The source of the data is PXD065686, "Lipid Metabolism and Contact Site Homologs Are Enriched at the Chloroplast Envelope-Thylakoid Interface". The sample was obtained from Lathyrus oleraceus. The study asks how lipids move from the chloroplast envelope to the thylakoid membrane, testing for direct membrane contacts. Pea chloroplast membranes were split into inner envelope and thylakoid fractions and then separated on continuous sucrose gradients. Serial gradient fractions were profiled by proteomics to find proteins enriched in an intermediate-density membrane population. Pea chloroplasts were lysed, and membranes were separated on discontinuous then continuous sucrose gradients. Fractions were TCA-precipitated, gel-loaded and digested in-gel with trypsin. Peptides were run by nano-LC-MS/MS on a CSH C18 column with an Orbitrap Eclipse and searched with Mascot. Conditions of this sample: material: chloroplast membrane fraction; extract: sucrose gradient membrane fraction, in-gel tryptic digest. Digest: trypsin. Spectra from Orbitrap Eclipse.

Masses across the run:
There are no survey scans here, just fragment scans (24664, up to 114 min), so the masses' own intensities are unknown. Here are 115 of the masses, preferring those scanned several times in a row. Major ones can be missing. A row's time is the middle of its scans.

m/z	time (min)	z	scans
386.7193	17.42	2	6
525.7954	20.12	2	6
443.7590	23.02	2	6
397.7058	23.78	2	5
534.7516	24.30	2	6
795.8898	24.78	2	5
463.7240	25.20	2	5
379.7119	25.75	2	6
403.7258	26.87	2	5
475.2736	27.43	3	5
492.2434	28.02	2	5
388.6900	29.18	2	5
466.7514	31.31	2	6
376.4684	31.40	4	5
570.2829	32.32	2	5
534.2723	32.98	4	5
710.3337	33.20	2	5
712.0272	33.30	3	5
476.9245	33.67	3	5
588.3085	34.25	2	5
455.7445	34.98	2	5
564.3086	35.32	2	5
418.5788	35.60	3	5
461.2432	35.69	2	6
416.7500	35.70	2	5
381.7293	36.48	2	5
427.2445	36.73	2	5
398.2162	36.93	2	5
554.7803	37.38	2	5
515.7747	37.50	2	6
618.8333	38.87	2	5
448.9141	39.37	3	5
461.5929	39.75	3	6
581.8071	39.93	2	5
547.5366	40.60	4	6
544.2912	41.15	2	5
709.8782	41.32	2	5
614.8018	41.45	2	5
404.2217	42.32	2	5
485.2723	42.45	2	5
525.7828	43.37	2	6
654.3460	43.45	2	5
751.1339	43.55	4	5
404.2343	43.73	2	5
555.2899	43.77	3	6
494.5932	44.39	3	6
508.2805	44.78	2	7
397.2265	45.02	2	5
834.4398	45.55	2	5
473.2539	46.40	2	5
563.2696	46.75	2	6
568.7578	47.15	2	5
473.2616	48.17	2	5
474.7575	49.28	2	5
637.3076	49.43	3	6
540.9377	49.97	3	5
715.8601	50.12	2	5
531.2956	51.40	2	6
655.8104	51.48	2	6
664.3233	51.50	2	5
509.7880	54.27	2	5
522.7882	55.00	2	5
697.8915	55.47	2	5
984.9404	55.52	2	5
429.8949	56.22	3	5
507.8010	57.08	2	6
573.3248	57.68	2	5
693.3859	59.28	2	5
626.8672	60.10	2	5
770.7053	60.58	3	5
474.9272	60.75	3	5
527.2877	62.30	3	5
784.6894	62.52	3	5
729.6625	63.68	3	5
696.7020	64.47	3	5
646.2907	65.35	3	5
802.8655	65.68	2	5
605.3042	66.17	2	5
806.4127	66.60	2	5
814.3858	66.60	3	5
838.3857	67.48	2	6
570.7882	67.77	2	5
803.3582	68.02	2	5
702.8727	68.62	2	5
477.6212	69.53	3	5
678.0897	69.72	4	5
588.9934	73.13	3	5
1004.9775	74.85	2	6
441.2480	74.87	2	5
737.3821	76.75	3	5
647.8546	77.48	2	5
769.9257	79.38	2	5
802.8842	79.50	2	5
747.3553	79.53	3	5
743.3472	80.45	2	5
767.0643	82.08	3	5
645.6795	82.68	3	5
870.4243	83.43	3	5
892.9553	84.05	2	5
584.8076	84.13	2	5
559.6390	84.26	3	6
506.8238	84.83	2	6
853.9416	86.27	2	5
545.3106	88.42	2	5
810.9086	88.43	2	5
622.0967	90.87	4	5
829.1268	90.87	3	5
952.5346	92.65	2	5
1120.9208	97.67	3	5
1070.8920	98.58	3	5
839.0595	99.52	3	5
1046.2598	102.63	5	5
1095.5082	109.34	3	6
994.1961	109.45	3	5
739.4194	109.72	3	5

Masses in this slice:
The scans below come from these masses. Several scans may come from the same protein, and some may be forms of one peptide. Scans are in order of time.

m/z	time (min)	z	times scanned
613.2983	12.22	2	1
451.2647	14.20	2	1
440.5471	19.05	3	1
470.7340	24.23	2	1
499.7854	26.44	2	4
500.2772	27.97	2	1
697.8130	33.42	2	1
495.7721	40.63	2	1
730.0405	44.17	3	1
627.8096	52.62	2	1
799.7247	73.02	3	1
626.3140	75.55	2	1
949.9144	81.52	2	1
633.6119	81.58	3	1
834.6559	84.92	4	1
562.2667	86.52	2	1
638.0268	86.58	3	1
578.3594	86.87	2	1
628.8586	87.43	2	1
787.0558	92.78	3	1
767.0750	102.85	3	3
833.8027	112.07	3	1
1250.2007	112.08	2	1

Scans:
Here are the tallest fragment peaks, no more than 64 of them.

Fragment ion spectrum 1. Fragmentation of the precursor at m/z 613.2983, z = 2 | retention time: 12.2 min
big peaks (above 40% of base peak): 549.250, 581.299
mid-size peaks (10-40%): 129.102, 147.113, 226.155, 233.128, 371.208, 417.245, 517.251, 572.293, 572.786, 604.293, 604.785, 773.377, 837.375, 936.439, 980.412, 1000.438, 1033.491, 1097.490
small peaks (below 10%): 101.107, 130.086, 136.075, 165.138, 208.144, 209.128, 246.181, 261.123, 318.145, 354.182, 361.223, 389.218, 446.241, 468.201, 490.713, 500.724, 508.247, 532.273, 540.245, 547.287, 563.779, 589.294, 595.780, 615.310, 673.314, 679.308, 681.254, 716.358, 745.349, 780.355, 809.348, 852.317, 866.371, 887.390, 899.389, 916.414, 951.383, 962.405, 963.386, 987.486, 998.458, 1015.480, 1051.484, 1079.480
Peak labels: y1 (147.113) | y2 (246.181) | y4 (417.245) | y5 (532.273) | y6 (679.308) | y7 (780.355) | y8 (837.375) | y9 (1000.438) | y9^2 (500.724) | y10 (1097.490) | y10^2 (549.250) | b2 (226.155) | b3 (389.218) | b4 (446.241) | b5 (547.287) | b7 (809.348) | b8 (866.371) | b9 (980.412) | b9^2 (490.713) | b10 (1079.480) | b10^2 (540.245) | y1-H2O (129.102) | y1-NH3 (130.086) | y6-CH4SO (615.310) | y7-CH4SO (716.358) | y8-CH4SO (773.377) | y9-CH4SO (936.439) | y10-CH4SO (1033.491) | y10-CH4SO^2 (517.251) | b2-H2O (208.144) | b2-NH3 (209.128) | b3-H2O (371.208) | b7-CH4SO (745.349) | b9-CH4SO (916.414) | b9-H2O (962.405) | b9-NH3 (963.386) | b10-CH4SO (1015.480) | a1 (101.107) | a3 (361.223) | a10 (1051.484) | prec-CH4SO^2 (581.299) | prec-H2O^2 (604.293) | prec-NH3^2 (604.785) | internal PY-CO (233.128) | internal PY (261.123) | internal PYG (318.145) | internal PYGTM(+15.99)D (681.254) | imm(Y) (136.075)
Candidate: KPYGTM(+15.99)DGNVK (prob. 99%)
From: Cytochrome P450 monooxygenase 37 (KIW84_044339, A0A9D5AVA3)

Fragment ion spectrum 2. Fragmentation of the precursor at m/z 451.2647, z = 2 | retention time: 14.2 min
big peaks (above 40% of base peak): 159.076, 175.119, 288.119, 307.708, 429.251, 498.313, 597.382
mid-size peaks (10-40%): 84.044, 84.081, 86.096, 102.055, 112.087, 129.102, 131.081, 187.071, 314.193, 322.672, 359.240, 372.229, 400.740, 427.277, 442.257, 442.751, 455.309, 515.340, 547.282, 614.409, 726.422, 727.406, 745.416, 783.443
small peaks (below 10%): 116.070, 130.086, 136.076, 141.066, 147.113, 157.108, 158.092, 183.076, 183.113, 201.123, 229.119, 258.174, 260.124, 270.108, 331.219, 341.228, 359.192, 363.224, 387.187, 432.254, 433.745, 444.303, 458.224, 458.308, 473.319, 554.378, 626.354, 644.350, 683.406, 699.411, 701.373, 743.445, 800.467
Peak labels: y1 (175.119) | y2 (331.219) | y3 (444.303) | y4 (515.340) | y4^2 (258.174) | y5 (614.409) | y5^2 (307.708) | y6 (743.445) | y6^2 (372.229) | y7 (800.467) | y7^2 (400.740) | b2 (159.076) | b3 (288.119) | b4 (387.187) | b5 (458.224) | b7 (727.406) | y1-H2O (157.108) | y1-NH3 (158.092) | y2-NH3 (314.193) | y3-NH3 (427.277) | y4-NH3 (498.313) | y5-NH3 (597.382) | y6-NH3 (726.422) | y6-H2O^2 (363.224) | y7-NH3 (783.443) | b2-H2O (141.066) | b3-H2O (270.108) | a2 (131.081) | a3 (260.124) | a4 (359.192) | a7 (699.411) | prec-H2O^2 (442.257) | prec-NH3^2 (442.751) | internal GE (187.071) | internal EV-CO (201.123) | internal EV (229.119) | internal ALR (341.228) | imm(E-H2O) (84.044) | imm(L/I) (86.096) | imm(E) (102.055) | imm(R-NH3) (112.087)
Candidate: TGEVALRR (prob. 99%)
From: Cytochrome P450 monooxygenase 37 (KIW84_044339, A0A9D5AVA3)

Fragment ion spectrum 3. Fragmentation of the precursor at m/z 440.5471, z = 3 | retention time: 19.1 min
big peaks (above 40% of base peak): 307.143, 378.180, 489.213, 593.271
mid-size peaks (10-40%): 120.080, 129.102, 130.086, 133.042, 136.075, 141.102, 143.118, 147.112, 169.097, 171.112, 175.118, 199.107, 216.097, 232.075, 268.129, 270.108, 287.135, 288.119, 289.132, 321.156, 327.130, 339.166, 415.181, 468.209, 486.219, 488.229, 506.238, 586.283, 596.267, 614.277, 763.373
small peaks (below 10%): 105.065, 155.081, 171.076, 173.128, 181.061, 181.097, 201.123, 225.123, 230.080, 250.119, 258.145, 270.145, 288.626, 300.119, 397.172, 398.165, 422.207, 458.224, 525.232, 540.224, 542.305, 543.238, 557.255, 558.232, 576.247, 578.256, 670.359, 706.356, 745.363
Peak labels: y1 (147.112) | y2 (307.143) | y3 (378.180) | y4 (506.238) | y5 (593.271) | y6 (706.356) | y7 (763.373) | b2 (169.097) | b3 (270.145) | b5 (486.219) | b6 (557.255) | b7 (614.277) | y1-H2O (129.102) | y1-NH3 (130.086) | y2-H2O (289.132) | y4-H2O (488.229) | y4-NH3 (489.213) | y5-NH3 (576.247) | y5-NH3^2 (288.626) | y7-H2O (745.363) | b4-H2O (339.166) | b5-H2O (468.209) | b7-H2O (596.267) | a2 (141.102) | a5 (458.224) | a7 (586.283) | internal GL-CO (143.118) | internal GL (171.112) | internal LS-CO (173.128) | internal PT-H2O (181.097) | internal PT (199.107) | internal LS (201.123) | internal SQ (216.097) | internal AC(+57.02) (232.075) | internal GLS (258.145) | internal SEA-H2O (270.108) | internal SQA (287.135) | internal SEA (288.119) | internal PTSE (415.181) | internal PTSEAG (543.238) | imm(C(cam)) (133.042)
Candidate: APTSEAGLSQAC(+57.02)K (prob. 99%)
From: Tocopherol cyclase (KIW84_050747, A0A9D5ACW0)

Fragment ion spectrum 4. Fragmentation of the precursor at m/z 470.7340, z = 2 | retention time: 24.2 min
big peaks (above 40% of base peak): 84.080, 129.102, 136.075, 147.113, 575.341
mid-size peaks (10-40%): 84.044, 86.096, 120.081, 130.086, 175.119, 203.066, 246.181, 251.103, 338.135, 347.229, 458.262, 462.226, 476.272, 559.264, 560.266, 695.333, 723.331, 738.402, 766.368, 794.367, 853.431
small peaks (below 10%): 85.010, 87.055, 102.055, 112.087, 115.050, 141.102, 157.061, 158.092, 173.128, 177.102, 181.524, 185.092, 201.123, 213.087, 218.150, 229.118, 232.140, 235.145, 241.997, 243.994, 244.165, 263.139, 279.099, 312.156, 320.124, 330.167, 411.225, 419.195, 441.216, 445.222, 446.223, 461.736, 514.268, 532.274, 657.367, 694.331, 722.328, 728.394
Peak labels: y1 (147.113) | y2 (246.181) | y3 (347.229) | y4 (476.272) | y5 (575.341) | y6 (738.402) | y7 (853.431) | b2 (203.066) | y1-H2O (129.102) | y1-NH3 (130.086) | y4-H2O (458.262) | a3 (338.135) | prec-NH3^2 (462.226) | internal TV-CO (173.128) | internal TV (201.123) | internal VE (229.118) | internal YV-CO (235.145) | internal DY-CO (251.103) | internal YV (263.139) | internal DY (279.099) | internal VET-H2O (312.156) | internal VET (330.167) | imm(E-H2O) (84.044) | imm(K-NH3) (84.080) | imm(E) (102.055) | imm(Y) (136.075)
Candidate: SDYVETVK (prob. 99%)
From: Tocopherol cyclase (KIW84_050747, A0A9D5ACW0)

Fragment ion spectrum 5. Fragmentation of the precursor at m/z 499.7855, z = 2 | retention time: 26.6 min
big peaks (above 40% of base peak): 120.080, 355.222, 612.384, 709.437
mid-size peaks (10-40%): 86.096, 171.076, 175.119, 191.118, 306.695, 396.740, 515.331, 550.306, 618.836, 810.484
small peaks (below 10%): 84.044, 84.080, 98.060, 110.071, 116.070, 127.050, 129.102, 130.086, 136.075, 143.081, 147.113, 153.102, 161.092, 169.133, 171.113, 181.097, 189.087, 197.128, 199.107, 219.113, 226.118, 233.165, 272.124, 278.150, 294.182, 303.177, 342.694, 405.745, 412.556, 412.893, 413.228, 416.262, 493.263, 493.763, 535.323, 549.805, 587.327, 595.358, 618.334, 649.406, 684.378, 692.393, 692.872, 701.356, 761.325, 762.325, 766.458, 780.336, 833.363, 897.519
Peak labels: y1 (175.119) | y2 (303.177) | y3 (416.262) | y4 (515.331) | y5 (612.384) | y5^2 (306.695) | y6 (709.437) | y6^2 (355.222) | y7 (810.484) | y7^2 (405.745) | y8 (897.519) | b2 (189.087) | y5-NH3 (595.358) | y7-H2O^2 (396.740) | b2-H2O (171.076) | b3-H2O (272.124) | a2 (161.092) | internal PV-CO (169.133) | internal TP-CO (171.113) | internal TP-H2O (181.097) | internal PV (197.128) | internal TP (199.107) | internal PPV (294.182) | internal PPVLQ (535.323) | imm(Q-NH3) (84.044) | imm(L/I) (86.096)
Candidate: TSTPPVLQR (prob. 99%)
From: Tocopherol cyclase (KIW84_050747, A0A9D5ACW0)

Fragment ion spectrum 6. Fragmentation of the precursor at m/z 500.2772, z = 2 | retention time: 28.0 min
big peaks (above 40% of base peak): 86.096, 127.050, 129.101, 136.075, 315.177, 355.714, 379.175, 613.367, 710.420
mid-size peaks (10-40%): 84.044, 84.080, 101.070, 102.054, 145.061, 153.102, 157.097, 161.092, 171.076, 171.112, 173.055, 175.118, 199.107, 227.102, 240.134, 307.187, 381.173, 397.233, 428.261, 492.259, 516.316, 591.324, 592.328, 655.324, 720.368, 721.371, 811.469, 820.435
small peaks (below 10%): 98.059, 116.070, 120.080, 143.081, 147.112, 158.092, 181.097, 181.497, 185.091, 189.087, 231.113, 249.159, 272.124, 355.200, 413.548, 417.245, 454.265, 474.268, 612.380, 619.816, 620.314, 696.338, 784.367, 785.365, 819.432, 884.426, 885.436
Compared with scan 5, the neutral mass is about 0.98 Da heavier. The peaks in common include scan 5's b2 and y1. Moved by the same mass, divided by the ion's charge: scan 5's y3 to 417.245, y4 to 516.316, y5 to 613.367, y5^2 to 307.187, y6 to 710.420.
Peak labels: y1 (175.118) | y3 (417.245) | y4 (516.316) | y5 (613.367) | y5^2 (307.187) | y6 (710.420) | y6^2 (355.714) | y7 (811.469) | b2 (189.087) | y1-NH3 (158.092) | y7-H2O^2 (397.233) | b2-H2O (171.076) | b3-H2O (272.124) | a2 (161.092) | internal TP-CO (171.112) | internal TP-H2O (181.097) | internal TP (199.107) | imm(L/I) (86.096)
Candidate: TSTPPVLQ(+0.98)R (prob. 98%)
From: Tocopherol cyclase (KIW84_050747, A0A9D5ACW0)

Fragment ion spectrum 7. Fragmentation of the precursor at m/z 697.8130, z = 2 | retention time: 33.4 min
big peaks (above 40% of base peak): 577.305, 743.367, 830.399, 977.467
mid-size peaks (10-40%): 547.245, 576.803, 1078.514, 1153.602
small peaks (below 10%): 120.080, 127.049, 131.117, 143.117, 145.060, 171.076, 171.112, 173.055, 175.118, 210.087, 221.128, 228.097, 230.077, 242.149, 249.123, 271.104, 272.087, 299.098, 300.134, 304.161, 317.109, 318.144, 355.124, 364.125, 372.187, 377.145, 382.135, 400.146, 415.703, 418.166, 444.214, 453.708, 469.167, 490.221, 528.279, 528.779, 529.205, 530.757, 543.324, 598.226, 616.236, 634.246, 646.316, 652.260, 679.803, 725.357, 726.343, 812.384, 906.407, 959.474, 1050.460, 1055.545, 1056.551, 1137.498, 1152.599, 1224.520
Peak labels: y1 (175.118) | y2 (304.161) | y4 (490.221) | y5 (547.245) | y6 (646.316) | y7 (743.367) | y7^2 (372.187) | y8 (830.399) | y8^2 (415.703) | y9 (977.467) | y10 (1078.514) | b2 (173.055) | b3 (230.077) | b4 (317.109) | b7 (652.260) | y7-H2O (725.357) | y7-NH3 (726.343) | y8-H2O (812.384) | y10-H2O^2 (530.757) | b4-H2O (299.098) | b5-H2O (400.146) | b7-H2O (634.246) | a2 (145.060) | internal TF-CO (221.128) | internal TF (249.123) | imm(F) (120.080)
Candidate: GDGSTFSPVGGEER (prob. 99%)
From: Cytochrome P450 monooxygenase 37 (KIW84_044339, A0A9D5AVA3)

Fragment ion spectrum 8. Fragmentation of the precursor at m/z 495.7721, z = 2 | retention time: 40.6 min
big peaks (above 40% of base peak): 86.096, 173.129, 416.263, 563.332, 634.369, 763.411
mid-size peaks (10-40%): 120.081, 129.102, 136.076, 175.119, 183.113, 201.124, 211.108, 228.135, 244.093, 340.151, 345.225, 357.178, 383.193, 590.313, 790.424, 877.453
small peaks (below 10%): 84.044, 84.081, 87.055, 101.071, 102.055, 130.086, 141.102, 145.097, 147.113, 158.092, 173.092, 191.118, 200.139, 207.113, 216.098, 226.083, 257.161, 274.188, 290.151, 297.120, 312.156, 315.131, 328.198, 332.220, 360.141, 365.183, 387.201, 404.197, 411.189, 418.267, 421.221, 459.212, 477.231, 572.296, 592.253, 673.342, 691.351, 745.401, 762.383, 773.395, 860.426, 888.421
Peak labels: y1 (175.119) | y2 (274.188) | y3 (345.225) | y4 (416.263) | y5 (563.332) | y6 (634.369) | y7 (763.411) | y8 (877.453) | b2 (228.135) | b3 (357.178) | y1-NH3 (158.092) | y2-NH3 (257.161) | y3-NH3 (328.198) | y7-H2O (745.401) | y8-NH3 (860.426) | b2-NH3 (211.108) | b3-NH3 (340.151) | b4-NH3 (411.189) | a2 (200.139) | internal NE-CO (216.098) | internal NE-H2O (226.083) | internal NE (244.093) | internal AFA (290.151) | internal NEA-H2O (297.120) | internal NEA (315.131) | imm(E-H2O) (84.044) | imm(L/I) (86.096) | imm(N) (87.055) | imm(E) (102.055) | imm(F) (120.081)
Candidate: LNEAFAAVR (prob. 99%)
From: DUF6821 domain-containing protein (KIW84_032978, A0A9D4XWT9)

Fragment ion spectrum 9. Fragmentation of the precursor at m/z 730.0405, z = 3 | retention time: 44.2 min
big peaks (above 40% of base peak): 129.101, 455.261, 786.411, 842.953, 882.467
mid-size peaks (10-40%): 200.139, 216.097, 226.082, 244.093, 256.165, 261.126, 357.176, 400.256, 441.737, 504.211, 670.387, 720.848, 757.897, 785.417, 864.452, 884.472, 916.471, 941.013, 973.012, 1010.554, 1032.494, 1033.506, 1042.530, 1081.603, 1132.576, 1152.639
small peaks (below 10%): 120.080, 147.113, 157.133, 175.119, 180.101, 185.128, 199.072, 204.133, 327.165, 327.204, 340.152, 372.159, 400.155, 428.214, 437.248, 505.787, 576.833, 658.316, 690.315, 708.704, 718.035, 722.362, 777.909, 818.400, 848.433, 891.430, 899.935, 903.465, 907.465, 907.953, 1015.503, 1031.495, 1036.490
Peak labels: y1 (147.113) | y4 (455.261) | y6 (670.387) | y7 (785.417) | y8 (882.467) | y8^2 (441.737) | y9 (1010.554) | y9^2 (505.787) | y10 (1081.603) | y11 (1152.639) | y14^2 (757.897) | y15^2 (786.411) | y16^2 (842.953) | y17^2 (916.471) | y18^2 (973.012) | b2 (244.093) | b3 (357.176) | b4 (504.211) | y1-H2O (129.101) | y4-H2O (437.248) | y8-H2O (864.452) | y17-CH4SO^2 (884.472) | y17-H2O^2 (907.465) | y17-NH3^2 (907.953) | y18-CH4SO^2 (941.013) | b2-H2O (226.082) | b3-NH3 (340.152) | a2 (216.097) | prec-CH4SO^3 (708.704) | internal AK (200.139) | internal LM(+15.99) (261.126) | internal KPN(+0.98)S (428.214) | imm(F) (120.080)
Candidate: NELM(+15.99)LGNTFAAKPN(+0.98)SKPPNK (prob. 99%)
From: Tocopherol cyclase (KIW84_050747, A0A9D5ACW0)

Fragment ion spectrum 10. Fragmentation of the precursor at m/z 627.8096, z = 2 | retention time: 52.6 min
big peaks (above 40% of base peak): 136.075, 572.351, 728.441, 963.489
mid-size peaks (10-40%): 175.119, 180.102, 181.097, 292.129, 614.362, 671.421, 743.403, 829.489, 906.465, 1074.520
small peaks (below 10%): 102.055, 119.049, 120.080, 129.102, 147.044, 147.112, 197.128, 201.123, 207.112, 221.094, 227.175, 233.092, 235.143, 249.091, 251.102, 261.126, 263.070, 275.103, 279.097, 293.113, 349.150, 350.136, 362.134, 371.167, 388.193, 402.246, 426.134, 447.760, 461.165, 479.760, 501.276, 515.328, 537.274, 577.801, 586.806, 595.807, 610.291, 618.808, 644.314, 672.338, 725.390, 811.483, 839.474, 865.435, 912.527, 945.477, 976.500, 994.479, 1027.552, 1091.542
Peak labels: y1 (175.119) | y3 (402.246) | y4 (515.328) | y5 (572.351) | y6 (671.421) | y7 (728.441) | y8 (829.489) | y10 (1091.542) | b2 (279.097) | b3 (426.134) | y8-H2O (811.483) | y9-CH4SO (912.527) | y9-H2O^2 (479.760) | y10-CH4SO (1027.552) | y10-NH3 (1074.520) | y10-H2O^2 (537.274) | b3-CH4SO (362.134) | a2 (251.102) | prec-CH4SO^2 (595.807) | prec-H2O^2 (618.808) | internal M(+15.99)T-CO (221.094) | internal M(+15.99)T (249.091) | internal DM(+15.99) (263.070) | imm(Y) (136.075)
Candidate: YDM(+15.99)TGVGINLR (prob. 99%)
From: C-terminal processing peptidase (KIW84_071701, A0A9D4VIZ7)

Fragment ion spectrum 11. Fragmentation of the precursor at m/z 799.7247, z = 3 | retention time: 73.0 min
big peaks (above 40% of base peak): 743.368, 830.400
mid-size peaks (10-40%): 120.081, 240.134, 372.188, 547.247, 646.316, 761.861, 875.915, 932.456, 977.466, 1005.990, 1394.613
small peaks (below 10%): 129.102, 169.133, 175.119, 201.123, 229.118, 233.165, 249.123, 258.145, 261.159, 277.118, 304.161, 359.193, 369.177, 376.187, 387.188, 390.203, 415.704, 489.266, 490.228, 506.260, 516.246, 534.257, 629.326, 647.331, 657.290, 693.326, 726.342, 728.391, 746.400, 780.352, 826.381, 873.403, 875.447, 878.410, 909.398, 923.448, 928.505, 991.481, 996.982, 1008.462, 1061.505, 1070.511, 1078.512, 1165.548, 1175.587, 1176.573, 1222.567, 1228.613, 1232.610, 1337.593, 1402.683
Against scan 7, this peptide measures about 1002.54 Da heavier. Recurring here: scan 7's y5, y6, y7, y7^2, y8, y8^2, y9 and y10. Shifted by that mass: that scan's b2 to 1175.587 (b11 here), b3 to 1232.610 (b12 here).
Peak labels: y1 (175.119) | y2 (304.161) | y4 (490.228) | y5 (547.247) | y6 (646.316) | y7 (743.368) | y7^2 (372.188) | y8 (830.400) | y8^2 (415.704) | y9 (977.466) | y10 (1078.512) | y11 (1165.548) | y12 (1222.567) | y13 (1337.593) | y14 (1394.613) | y15^2 (761.861) | y16^2 (826.381) | y17^2 (875.915) | y18^2 (932.456) | y19^2 (1005.990) | y20^2 (1070.511) | b3 (258.145) | b4 (387.188) | b5 (534.257) | b7 (746.400) | b8 (875.447) | b11 (1175.587) | b12 (1232.610) | y7-NH3 (726.342) | y18-H2O^2 (923.448) | y19-H2O^2 (996.982) | b3-H2O (240.134) | b4-H2O (369.177) | b5-H2O (516.246) | b6-H2O (629.326) | b7-H2O (728.391) | b14-H2O (1402.683) | a4 (359.193) | a5 (506.260) | internal TV (201.123) | internal VE (229.118) | internal FI-CO (233.165) | internal TF (249.123) | internal FI (261.159) | internal EF (277.118) | internal VEF (376.187) | internal EFI (390.203) | imm(F) (120.081)
Candidate: GTVEFIVEKGDGSTFSPVGGEER (prob. 99%)
From: Cytochrome P450 monooxygenase 37 (KIW84_044339, A0A9D5AVA3)

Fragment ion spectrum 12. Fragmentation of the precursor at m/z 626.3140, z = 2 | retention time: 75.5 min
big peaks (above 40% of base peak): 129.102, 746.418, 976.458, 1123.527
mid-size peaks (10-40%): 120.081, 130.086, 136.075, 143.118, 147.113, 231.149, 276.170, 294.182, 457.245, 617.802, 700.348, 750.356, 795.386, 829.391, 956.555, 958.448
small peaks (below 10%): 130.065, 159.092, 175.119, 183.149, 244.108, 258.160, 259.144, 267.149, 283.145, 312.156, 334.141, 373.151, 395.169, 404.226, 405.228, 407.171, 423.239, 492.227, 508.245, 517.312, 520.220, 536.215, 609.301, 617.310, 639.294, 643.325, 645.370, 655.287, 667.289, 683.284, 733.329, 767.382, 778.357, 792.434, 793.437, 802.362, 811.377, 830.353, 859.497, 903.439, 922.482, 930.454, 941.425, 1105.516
Peak labels: y1 (147.113) | y2 (294.182) | y3 (457.245) | y4 (643.325) | y5 (700.348) | y6 (829.391) | y7 (976.458) | y8 (1123.527) | b2 (276.170) | b3 (423.239) | b5 (609.301) | b6 (795.386) | b7 (958.448) | b8 (1105.516) | y1-H2O (129.102) | y1-NH3 (130.086) | y6-H2O (811.377) | b2-H2O (258.160) | b2-NH3 (259.144) | b3-H2O (405.228) | b6-NH3 (778.357) | b7-NH3 (941.425) | a7 (930.454) | prec-H2O^2 (617.310) | prec-NH3^2 (617.802) | internal GW (244.108) | internal FEG (334.141) | internal EGW (373.151) | internal GWY (407.171) | internal FEGW (520.220) | internal EGWY (536.215) | imm(F) (120.081) | imm(Y) (136.075) | imm(W) (159.092)
Candidate: KFFEGWYFK (prob. 99%)
From: Tocopherol cyclase (KIW84_050747, A0A9D5ACW0)

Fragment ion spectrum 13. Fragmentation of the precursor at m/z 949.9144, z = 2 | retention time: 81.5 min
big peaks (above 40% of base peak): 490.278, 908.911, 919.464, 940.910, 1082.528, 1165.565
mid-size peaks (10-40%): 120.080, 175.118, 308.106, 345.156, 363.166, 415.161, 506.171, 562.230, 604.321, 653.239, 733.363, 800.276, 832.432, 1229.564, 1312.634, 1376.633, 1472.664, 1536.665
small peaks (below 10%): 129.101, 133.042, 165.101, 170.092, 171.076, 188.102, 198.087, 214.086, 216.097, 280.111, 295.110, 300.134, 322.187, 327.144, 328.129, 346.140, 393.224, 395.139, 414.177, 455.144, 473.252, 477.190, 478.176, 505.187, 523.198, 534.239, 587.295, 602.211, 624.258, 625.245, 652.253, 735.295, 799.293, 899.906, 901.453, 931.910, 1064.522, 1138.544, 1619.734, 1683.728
Peak labels: y1 (175.118) | y2 (322.187) | y3 (393.224) | y4 (490.278) | y5 (604.321) | y6 (733.363) | y7 (832.432) | y8 (919.464) | y9 (1082.528) | y10 (1229.564) | y11 (1376.633) | y12 (1536.665) | y13 (1683.728) | b2 (216.097) | b3 (363.166) | b4 (523.198) | y4-NH3 (473.252) | y5-NH3 (587.295) | y8-H2O (901.453) | y9-H2O (1064.522) | y10-CH4SO (1165.565) | y11-CH4SO (1312.634) | y12-CH4SO (1472.664) | y13-CH4SO (1619.734) | b2-H2O (198.087) | b3-H2O (345.156) | b3-NH3 (346.140) | b4-H2O (505.187) | b4-NH3 (506.171) | b5-H2O (652.253) | b5-NH3 (653.239) | b6-H2O (799.293) | b6-NH3 (800.276) | a2 (188.102) | prec-H2O^2 (940.910) | internal FC(+57.02)-CO (280.111) | internal FM(+15.99) (295.110) | internal FC(+57.02) (308.106) | internal SFC(+57.02) (395.139) | internal C(+57.02)FM(+15.99) (455.144) | internal FC(+57.02)FM(+15.99) (602.211) | imm(F) (120.080) | imm(C(cam)) (133.042)
Candidate: QSFC(+57.02)FM(+15.99)YSVENPAFR (prob. 99%)
From: Tocopherol cyclase (KIW84_050747, A0A9D5ACW0)

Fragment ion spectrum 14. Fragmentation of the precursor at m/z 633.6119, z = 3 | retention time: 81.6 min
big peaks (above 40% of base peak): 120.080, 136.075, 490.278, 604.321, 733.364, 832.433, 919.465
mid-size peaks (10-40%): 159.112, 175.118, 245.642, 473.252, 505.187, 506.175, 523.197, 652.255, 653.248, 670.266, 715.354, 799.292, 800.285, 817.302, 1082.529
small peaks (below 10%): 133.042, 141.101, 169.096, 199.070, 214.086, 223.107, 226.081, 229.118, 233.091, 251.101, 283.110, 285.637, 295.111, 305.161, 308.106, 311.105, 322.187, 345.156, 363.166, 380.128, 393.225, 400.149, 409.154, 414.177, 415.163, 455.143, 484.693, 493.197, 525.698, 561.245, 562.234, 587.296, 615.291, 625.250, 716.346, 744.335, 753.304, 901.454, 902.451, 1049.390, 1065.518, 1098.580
The same neutral mass as scan 13, at another charge and at about the same time. Shared peaks include scan 13's y2, y3, y4, y5, y6, y7, y8 and y9.
Peak labels: y1 (175.118) | y2 (322.187) | y3 (393.225) | y4 (490.278) | y4^2 (245.642) | y5 (604.321) | y6 (733.364) | y7 (832.433) | y8 (919.465) | y9 (1082.529) | y10^2 (615.291) | b3 (363.166) | b4 (523.197) | b5 (670.266) | b6 (817.302) | y2-NH3 (305.161) | y4-NH3 (473.252) | y5-NH3 (587.296) | y6-H2O (715.354) | y8-H2O (901.454) | b2-NH3 (199.070) | b3-H2O (345.156) | b4-H2O (505.187) | b4-NH3 (506.175) | b5-H2O (652.255) | b6-CH4SO (753.304) | b6-H2O (799.292) | b8-H2O (1049.390) | internal PA-CO (141.101) | internal PA (169.096) | internal YS-CO (223.107) | internal VE (229.118) | internal YS-H2O (233.091) | internal YS (251.101) | internal M(+15.99)Y-CO (283.110) | internal FM(+15.99) (295.111) | internal FC(+57.02) (308.106) | internal M(+15.99)Y (311.105) | internal C(+57.02)FM(+15.99) (455.143) | imm(F) (120.080) | imm(C(cam)) (133.042) | imm(Y) (136.075) | y8-H2O+i (902.451)
Candidate: QSFC(+57.02)FM(+15.99)YSVENPAFR (prob. 99%)
From: Tocopherol cyclase (KIW84_050747, A0A9D5ACW0)

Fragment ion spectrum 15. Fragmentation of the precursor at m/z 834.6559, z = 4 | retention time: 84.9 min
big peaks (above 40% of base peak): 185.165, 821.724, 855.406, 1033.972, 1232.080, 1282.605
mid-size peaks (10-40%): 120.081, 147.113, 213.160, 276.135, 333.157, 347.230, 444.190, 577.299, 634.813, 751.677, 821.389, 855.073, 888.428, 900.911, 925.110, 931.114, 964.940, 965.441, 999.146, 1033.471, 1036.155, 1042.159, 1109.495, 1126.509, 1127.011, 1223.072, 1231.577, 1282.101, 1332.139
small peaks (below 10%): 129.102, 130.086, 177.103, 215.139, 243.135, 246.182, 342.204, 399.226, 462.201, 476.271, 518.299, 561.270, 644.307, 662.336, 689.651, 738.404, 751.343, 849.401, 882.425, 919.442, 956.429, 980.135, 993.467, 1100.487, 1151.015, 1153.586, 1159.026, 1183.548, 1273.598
Compared with scan 4, the neutral mass is about 2395.14 Da heavier. The peaks in common include scan 4's y1, y2, y3, y4 and y6.
Peak labels: y1 (147.113) | y2 (246.182) | y3 (347.230) | y4 (476.271) | y6 (738.404) | y10 (1153.586) | y10^2 (577.299) | y11^2 (634.813) | y16^2 (900.911) | y17^2 (964.940) | y18^2 (1033.471) | y19^2 (1126.509) | y19^3 (751.343) | y21^2 (1231.577) | y21^3 (821.389) | y22^2 (1282.101) | y22^3 (855.073) | b2 (213.160) | b3 (342.204) | b4 (399.226) | y1-H2O (129.102) | y1-NH3 (130.086) | y17-NH3^2 (956.429) | y21-NH3^2 (1223.072) | y22-NH3^2 (1273.598) | a2 (185.165) | internal GFQ (333.157) | internal EGFQ (462.201) | imm(F) (120.081) | y19^3+i (751.677) | y21^3+i (821.724) | y17^2+i (965.441) | y18^2+i (1033.972) | y19^2+i (1127.011) | y22^2+i (1282.605)
Candidate: VLEGFQVTPLWHQGSIC(+57.02)DDGRSDYVETVK (prob. 99%)
From: Tocopherol cyclase (KIW84_050747, A0A9D5ACW0)

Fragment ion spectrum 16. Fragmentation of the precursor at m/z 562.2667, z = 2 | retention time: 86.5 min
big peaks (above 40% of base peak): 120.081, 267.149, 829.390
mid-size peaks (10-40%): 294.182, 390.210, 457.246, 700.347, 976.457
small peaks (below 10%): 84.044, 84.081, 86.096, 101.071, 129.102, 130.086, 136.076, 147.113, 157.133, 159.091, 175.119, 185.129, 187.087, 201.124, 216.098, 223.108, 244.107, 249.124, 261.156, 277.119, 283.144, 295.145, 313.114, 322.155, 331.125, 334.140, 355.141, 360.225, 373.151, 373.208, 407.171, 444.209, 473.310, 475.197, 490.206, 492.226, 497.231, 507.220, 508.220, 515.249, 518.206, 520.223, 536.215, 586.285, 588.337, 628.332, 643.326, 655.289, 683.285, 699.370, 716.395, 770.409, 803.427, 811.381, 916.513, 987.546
Relative to scan 12, this peptide measures about 128.09 Da lighter. Shared peaks include scan 12's y1, y2, y3, y4, y5, y6 and y7. Shifted by that mass: scan 12's b3 to 295.145 (b2 here).
Peak labels: y1 (147.113) | y2 (294.182) | y3 (457.246) | y4 (643.326) | y5 (700.347) | y6 (829.390) | y7 (976.457) | b2 (295.145) | y1-H2O (129.102) | y1-NH3 (130.086) | y6-H2O (811.381) | a2 (267.149) | internal GW (244.107) | internal FE-CO (249.124) | internal FE (277.119) | internal FEG (334.140) | internal EGW-H2O (355.141) | internal EGW (373.151) | internal GWY (407.171) | internal FEGW (520.223) | internal EGWY (536.215) | imm(E-H2O) (84.044) | imm(K-NH3) (84.081) | imm(F) (120.081) | imm(Y) (136.076) | imm(W) (159.091)
Candidate: FFEGWYFK (prob. 99%)
From: Tocopherol cyclase (KIW84_050747, A0A9D5ACW0)
Looks chimeric with: ALDSQIAALSQDIVNK, charge 3, m/z 562.64; its peaks: b2 (185.129) | y2 (261.156) | y3 (360.225) | y4 (473.310) | b5 (515.249) | y5 (588.337) | b6 (628.332) | b7 (699.370) | y6 (716.395) | b8 (770.409) | y7 (803.427) | y8 (916.513) | y9 (987.546)

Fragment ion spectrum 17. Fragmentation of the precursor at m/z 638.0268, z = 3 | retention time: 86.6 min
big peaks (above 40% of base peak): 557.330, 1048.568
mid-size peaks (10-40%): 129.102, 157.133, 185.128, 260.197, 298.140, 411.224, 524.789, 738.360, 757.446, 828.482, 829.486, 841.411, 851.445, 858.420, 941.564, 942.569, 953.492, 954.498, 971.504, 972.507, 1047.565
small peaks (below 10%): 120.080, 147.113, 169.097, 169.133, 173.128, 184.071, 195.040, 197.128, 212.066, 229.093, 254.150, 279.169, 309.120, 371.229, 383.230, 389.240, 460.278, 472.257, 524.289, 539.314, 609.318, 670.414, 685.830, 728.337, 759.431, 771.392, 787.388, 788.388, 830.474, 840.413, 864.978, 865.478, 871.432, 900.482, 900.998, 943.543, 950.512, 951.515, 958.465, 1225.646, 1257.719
Peak labels: y1 (147.113) | y2 (260.197) | y3 (389.240) | y4 (460.278) | y5 (557.330) | y5^2 (279.169) | y6 (670.414) | y7 (757.446) | y8 (828.482) | y9 (941.564) | b2 (185.128) | b7 (771.392) | b8 (858.420) | b9 (971.504) | y1-H2O (129.102) | y3-H2O (371.229) | y5-H2O (539.314) | b8-H2O (840.413) | b9-H2O (953.492) | a2 (157.133) | internal PA (169.097) | internal PAE (298.140) | internal IPAE (411.224) | y8+i (829.486) | b9-H2O+i (954.498) | b9+i (972.507)
Candidate: IAVDEKDSILASIPAELK (prob. 99%)
From: Cytochrome P450 monooxygenase 37 (KIW84_044339, A0A9D5AVA3)

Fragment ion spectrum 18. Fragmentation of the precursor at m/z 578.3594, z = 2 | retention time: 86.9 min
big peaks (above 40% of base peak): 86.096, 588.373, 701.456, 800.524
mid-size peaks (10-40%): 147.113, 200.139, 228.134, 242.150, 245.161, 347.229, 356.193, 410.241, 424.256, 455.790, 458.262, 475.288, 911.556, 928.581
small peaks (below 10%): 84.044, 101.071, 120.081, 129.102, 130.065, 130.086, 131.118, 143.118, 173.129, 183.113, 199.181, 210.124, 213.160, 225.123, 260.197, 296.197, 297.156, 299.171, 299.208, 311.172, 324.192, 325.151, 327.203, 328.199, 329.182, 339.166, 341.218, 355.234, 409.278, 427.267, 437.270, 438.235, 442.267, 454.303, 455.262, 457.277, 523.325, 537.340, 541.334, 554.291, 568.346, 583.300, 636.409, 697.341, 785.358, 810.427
Peak labels: y1 (147.113) | y2 (260.197) | y3 (347.229) | y4 (475.288) | y5 (588.373) | y6 (701.456) | y7 (800.524) | y8 (928.581) | b3 (228.134) | b4 (356.193) | b5 (455.262) | b6 (568.346) | y1-H2O (129.102) | y1-NH3 (130.086) | y4-H2O (457.277) | y4-NH3 (458.262) | y8-NH3 (911.556) | y8-H2O^2 (455.790) | y10-NH3^2 (541.334) | b3-H2O (210.124) | b4-NH3 (339.166) | b5-NH3 (438.235) | a3 (200.139) | a4 (328.199) | a5 (427.267) | internal VL (213.160) | internal LQ (242.150) | internal GLQ (299.171) | internal LQS-H2O (311.172) | internal LQS (329.182) | internal LQV (341.218) | internal LLQ (355.234) | internal LLQS (442.267) | internal LQVL (454.303) | imm(Q-NH3) (84.044) | imm(L/I) (86.096) | imm(Q) (101.071)
Candidate: GGLQVLLQSIK (prob. 99%)
From: Cytochrome P450 monooxygenase 37 (KIW84_044339, A0A9D5AVA3)

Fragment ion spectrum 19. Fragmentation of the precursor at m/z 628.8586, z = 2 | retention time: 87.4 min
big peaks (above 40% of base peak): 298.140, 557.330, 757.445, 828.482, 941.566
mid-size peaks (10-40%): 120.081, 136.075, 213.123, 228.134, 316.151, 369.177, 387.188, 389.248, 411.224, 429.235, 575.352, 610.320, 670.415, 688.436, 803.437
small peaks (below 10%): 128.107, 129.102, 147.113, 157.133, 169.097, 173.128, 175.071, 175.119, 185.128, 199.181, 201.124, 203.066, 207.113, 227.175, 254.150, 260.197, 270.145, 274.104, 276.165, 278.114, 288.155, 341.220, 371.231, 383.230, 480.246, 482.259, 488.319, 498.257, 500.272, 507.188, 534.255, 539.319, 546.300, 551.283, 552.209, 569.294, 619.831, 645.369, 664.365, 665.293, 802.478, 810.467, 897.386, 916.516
Compared with scan 17, this peptide measures about 655.36 Da lighter. The peaks in common include scan 17's y1, y2, y5, y6, y7, y8 and y9. Shifted by that mass: scan 17's b8 to 203.066 (b2 here), b9 to 316.151 (b3 here).
Peak labels: y1 (147.113) | y2 (260.197) | y5 (557.330) | y6 (670.415) | y7 (757.445) | y8 (828.482) | y9 (941.566) | b2 (203.066) | b3 (316.151) | b4 (429.235) | b5 (500.272) | y1-H2O (129.102) | y3-H2O (371.231) | y5-H2O (539.319) | y8-H2O (810.467) | b3-H2O (298.140) | b4-H2O (411.224) | b5-H2O (482.259) | b6-H2O (569.294) | a2 (175.071) | a3 (288.155) | internal LA-CO (157.133) | internal PA (169.097) | internal SI-CO (173.128) | internal LA (185.128) | internal IL-CO (199.181) | internal SI (201.124) | internal IL (227.175)
Candidate: DSILASIPAELK (prob. 99%)
From: Cytochrome P450 monooxygenase 37 (KIW84_044339, A0A9D5AVA3)

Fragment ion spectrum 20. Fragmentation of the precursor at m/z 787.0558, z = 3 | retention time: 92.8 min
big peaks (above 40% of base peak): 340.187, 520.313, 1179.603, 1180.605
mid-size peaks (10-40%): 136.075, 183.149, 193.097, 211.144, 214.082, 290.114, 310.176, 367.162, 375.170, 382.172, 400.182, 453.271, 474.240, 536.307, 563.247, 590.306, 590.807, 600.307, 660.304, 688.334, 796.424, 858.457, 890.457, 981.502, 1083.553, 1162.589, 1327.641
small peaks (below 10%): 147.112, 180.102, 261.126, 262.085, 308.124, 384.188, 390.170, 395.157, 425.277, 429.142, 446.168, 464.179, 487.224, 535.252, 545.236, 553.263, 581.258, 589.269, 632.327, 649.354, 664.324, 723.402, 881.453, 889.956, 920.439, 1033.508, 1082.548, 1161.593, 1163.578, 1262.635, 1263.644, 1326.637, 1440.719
Peak labels: y1 (147.112) | y2 (310.176) | y4 (520.313) | y5 (649.354) | y6 (796.424) | y8 (981.502) | y9 (1082.548) | y10 (1179.603) | y10^2 (590.306) | y11 (1326.637) | y15^2 (889.956) | b4 (395.157) | b6 (581.258) | b9 (920.439) | y5-NH3 (632.327) | y10-H2O (1161.593) | y10-NH3 (1162.589) | y11-CH4SO (1262.635) | b3-H2O (214.082) | b5-H2O (464.179) | b6-H2O (563.247) | b7-H2O (660.304) | a4 (367.162) | a6 (553.263) | internal PL-CO (183.149) | internal PL (211.144) | internal IM(+15.99) (261.126) | internal SGY-H2O (290.114) | internal SGY (308.124) | internal PLE (340.187) | internal PTGQ (384.188) | internal EIM(+15.99) (390.170) | internal PLEI (453.271) | internal EIM(+15.99)P (487.224) | internal PLEIM(+15.99) (600.307) | imm(Y) (136.075) | y10^2+i (590.807) | y9+i (1083.553) | y10+i (1180.605) | y11-CH4SO+i (1263.644) | y11+i (1327.641)
Candidate: SSGYSVPLEIM(+15.99)PTGQFEPLYK (prob. 99%)
From: Cytochrome P450 monooxygenase 37 (KIW84_044339, A0A9D5AVA3)

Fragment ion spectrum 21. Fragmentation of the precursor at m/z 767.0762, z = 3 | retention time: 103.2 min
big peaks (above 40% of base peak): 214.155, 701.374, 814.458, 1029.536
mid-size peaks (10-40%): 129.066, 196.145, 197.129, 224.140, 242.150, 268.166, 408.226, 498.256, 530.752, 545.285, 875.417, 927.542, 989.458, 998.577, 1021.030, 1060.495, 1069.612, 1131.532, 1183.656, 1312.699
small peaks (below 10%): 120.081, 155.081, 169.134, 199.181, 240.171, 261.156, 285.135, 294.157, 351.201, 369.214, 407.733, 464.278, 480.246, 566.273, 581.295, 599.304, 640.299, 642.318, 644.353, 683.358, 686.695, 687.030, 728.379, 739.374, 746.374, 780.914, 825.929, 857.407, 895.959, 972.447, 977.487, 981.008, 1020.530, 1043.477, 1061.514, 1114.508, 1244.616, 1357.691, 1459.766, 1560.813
Peak labels: y3 (261.156) | y4 (408.226) | y5 (545.285) | y6 (644.353) | y7 (701.374) | y8 (814.458) | y8^2 (407.733) | y9 (927.542) | y9^2 (464.278) | y10 (998.577) | y11 (1069.612) | y12 (1183.656) | y13 (1312.699) | y14 (1459.766) | y15 (1560.813) | y15^2 (780.914) | y17^2 (895.959) | y19^2 (981.008) | y20^2 (1029.536) | y20^3 (686.695) | b2 (242.150) | y20-H2O^2 (1020.530) | y20-NH3^2 (1021.030) | b2-H2O (224.140) | a2 (214.155) | internal PG (155.081) | internal IPG (268.166) | internal HF (285.135) | internal GVH (294.157) | internal PGLT (369.214) | internal PGLTE (498.256) | internal PGLTET (599.304) | imm(F) (120.081) | y20^3+i (687.030)
Candidate: QIPGLTETFENAALIGVHFGGK (prob. 99%)
From: Tocopherol cyclase (KIW84_050747, A0A9D5ACW0)

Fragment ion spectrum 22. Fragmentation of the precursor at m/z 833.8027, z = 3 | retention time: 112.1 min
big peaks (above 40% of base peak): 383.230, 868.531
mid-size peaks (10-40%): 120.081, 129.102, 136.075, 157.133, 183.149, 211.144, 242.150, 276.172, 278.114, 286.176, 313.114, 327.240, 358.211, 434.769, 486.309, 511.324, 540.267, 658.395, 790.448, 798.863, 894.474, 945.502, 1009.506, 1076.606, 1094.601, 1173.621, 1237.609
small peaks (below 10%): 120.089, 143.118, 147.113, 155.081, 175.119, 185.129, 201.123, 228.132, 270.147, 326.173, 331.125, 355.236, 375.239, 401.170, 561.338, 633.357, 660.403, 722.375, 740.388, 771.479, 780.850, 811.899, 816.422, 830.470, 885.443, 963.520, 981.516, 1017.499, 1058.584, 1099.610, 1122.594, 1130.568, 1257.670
Peak labels: y3 (286.176) | y4 (383.230) | y5 (511.324) | y6 (658.395) | y7 (771.479) | y8 (868.531) | y8^2 (434.769) | b2 (185.129) | b3 (242.150) | b4 (355.236) | b11 (1094.601) | b12 (1257.670) | b10-H2O (963.520) | b11-H2O (1076.606) | a2 (157.133) | a4 (327.240) | internal PG (155.081) | internal LP-CO (183.149) | internal SI (201.123) | internal LP (211.144) | internal FK (276.172) | internal YN (278.114) | internal PID (326.173) | internal LFP (358.211) | internal PLFK (486.309) | internal PIDVD (540.267) | imm(F) (120.081) | imm(Y) (136.075)
Candidate: AIGLPIDVDSIYNLFPLFKPPGL (prob. 99%)
From: Tocopherol cyclase (KIW84_050747, A0A9D5ACW0)

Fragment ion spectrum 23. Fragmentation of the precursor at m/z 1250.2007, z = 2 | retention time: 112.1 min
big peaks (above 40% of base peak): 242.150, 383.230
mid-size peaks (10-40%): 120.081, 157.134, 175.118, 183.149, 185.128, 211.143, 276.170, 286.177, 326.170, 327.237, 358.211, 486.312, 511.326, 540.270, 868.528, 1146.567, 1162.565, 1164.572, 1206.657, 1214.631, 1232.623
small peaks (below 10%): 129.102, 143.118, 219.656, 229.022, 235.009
The same neutral mass as scan 22, at another charge and at about the same time. Shared peaks include scan 22's b2, b3, y3, y4, y5 and y8.
Peak labels: y3 (286.177) | y4 (383.230) | y5 (511.326) | y8 (868.528) | b2 (185.128) | b3 (242.150) | a2 (157.134) | internal LP-CO (183.149) | internal LP (211.143) | internal FK (276.170) | internal PID (326.170) | internal LFP (358.211) | internal PIDVD (540.270) | imm(F) (120.081)
Candidate: AIGLPIDVDSIYNLFPLFKPPGL (prob. 90%)
From: Tocopherol cyclase (KIW84_050747, A0A9D5ACW0)

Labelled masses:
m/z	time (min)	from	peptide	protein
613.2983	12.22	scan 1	KPYGTM(+15.99)DGNVK	Cytochrome P450 monooxygenase 37 (A0A9D5AVA3)
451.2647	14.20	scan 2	TGEVALRR	Cytochrome P450 monooxygenase 37 (A0A9D5AVA3)
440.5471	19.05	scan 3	APTSEAGLSQAC(+57.02)K	Tocopherol cyclase (A0A9D5ACW0)
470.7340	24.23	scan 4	SDYVETVK	Tocopherol cyclase (A0A9D5ACW0)
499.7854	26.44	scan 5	TSTPPVLQR	Tocopherol cyclase (A0A9D5ACW0)
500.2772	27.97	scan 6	TSTPPVLQ(+0.98)R	Tocopherol cyclase (A0A9D5ACW0)
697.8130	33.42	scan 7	GDGSTFSPVGGEER	Cytochrome P450 monooxygenase 37 (A0A9D5AVA3)
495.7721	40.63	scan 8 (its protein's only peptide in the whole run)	LNEAFAAVR	DUF6821 domain-containing protein (A0A9D4XWT9) (rests on one peptide)
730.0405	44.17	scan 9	NELM(+15.99)LGNTFAAKPN(+0.98)SKPPNK	Tocopherol cyclase (A0A9D5ACW0)
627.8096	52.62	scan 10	YDM(+15.99)TGVGINLR	C-terminal processing peptidase (A0A9D4VIZ7)
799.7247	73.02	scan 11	GTVEFIVEKGDGSTFSPVGGEER	Cytochrome P450 monooxygenase 37 (A0A9D5AVA3)
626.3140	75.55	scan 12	KFFEGWYFK	Tocopherol cyclase (A0A9D5ACW0)
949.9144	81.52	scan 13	QSFC(+57.02)FM(+15.99)YSVENPAFR	Tocopherol cyclase (A0A9D5ACW0)
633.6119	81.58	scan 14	QSFC(+57.02)FM(+15.99)YSVENPAFR	Tocopherol cyclase (A0A9D5ACW0)
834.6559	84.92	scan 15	VLEGFQVTPLWHQGSIC(+57.02)DDGRSDYVETVK	Tocopherol cyclase (A0A9D5ACW0)
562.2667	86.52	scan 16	FFEGWYFK	Tocopherol cyclase (A0A9D5ACW0)
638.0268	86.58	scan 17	IAVDEKDSILASIPAELK	Cytochrome P450 monooxygenase 37 (A0A9D5AVA3)
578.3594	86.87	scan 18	GGLQVLLQSIK	Cytochrome P450 monooxygenase 37 (A0A9D5AVA3)
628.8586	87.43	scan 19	DSILASIPAELK	Cytochrome P450 monooxygenase 37 (A0A9D5AVA3)
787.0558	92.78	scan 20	SSGYSVPLEIM(+15.99)PTGQFEPLYK	Cytochrome P450 monooxygenase 37 (A0A9D5AVA3)
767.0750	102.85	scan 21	QIPGLTETFENAALIGVHFGGK	Tocopherol cyclase (A0A9D5ACW0)
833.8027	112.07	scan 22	AIGLPIDVDSIYNLFPLFKPPGL	Tocopherol cyclase (A0A9D5ACW0)
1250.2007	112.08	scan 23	AIGLPIDVDSIYNLFPLFKPPGL	Tocopherol cyclase (A0A9D5ACW0)

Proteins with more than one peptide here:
- Scans 1, 2, 7, 11, 17, 18, 19 and 20: 8 peptides of Cytochrome P450 monooxygenase 37 (KIW84_044339, A0A9D5AVA3). These scans cover residues 104-111, 139-149, 154-171, 186-196, 243-265 and 316-336 of its 436 residues.
- Scans 3, 4, 5, 6, 9, 12, 13, 14, 15, 16, 21, 22 and 23: 10 peptides of Tocopherol cyclase (KIW84_050747, A0A9D5ACW0). These scans cover residues 94-102, 110-124, 169-188, 199-227, 331-352, 399-411 and 460-491 of its 491 residues.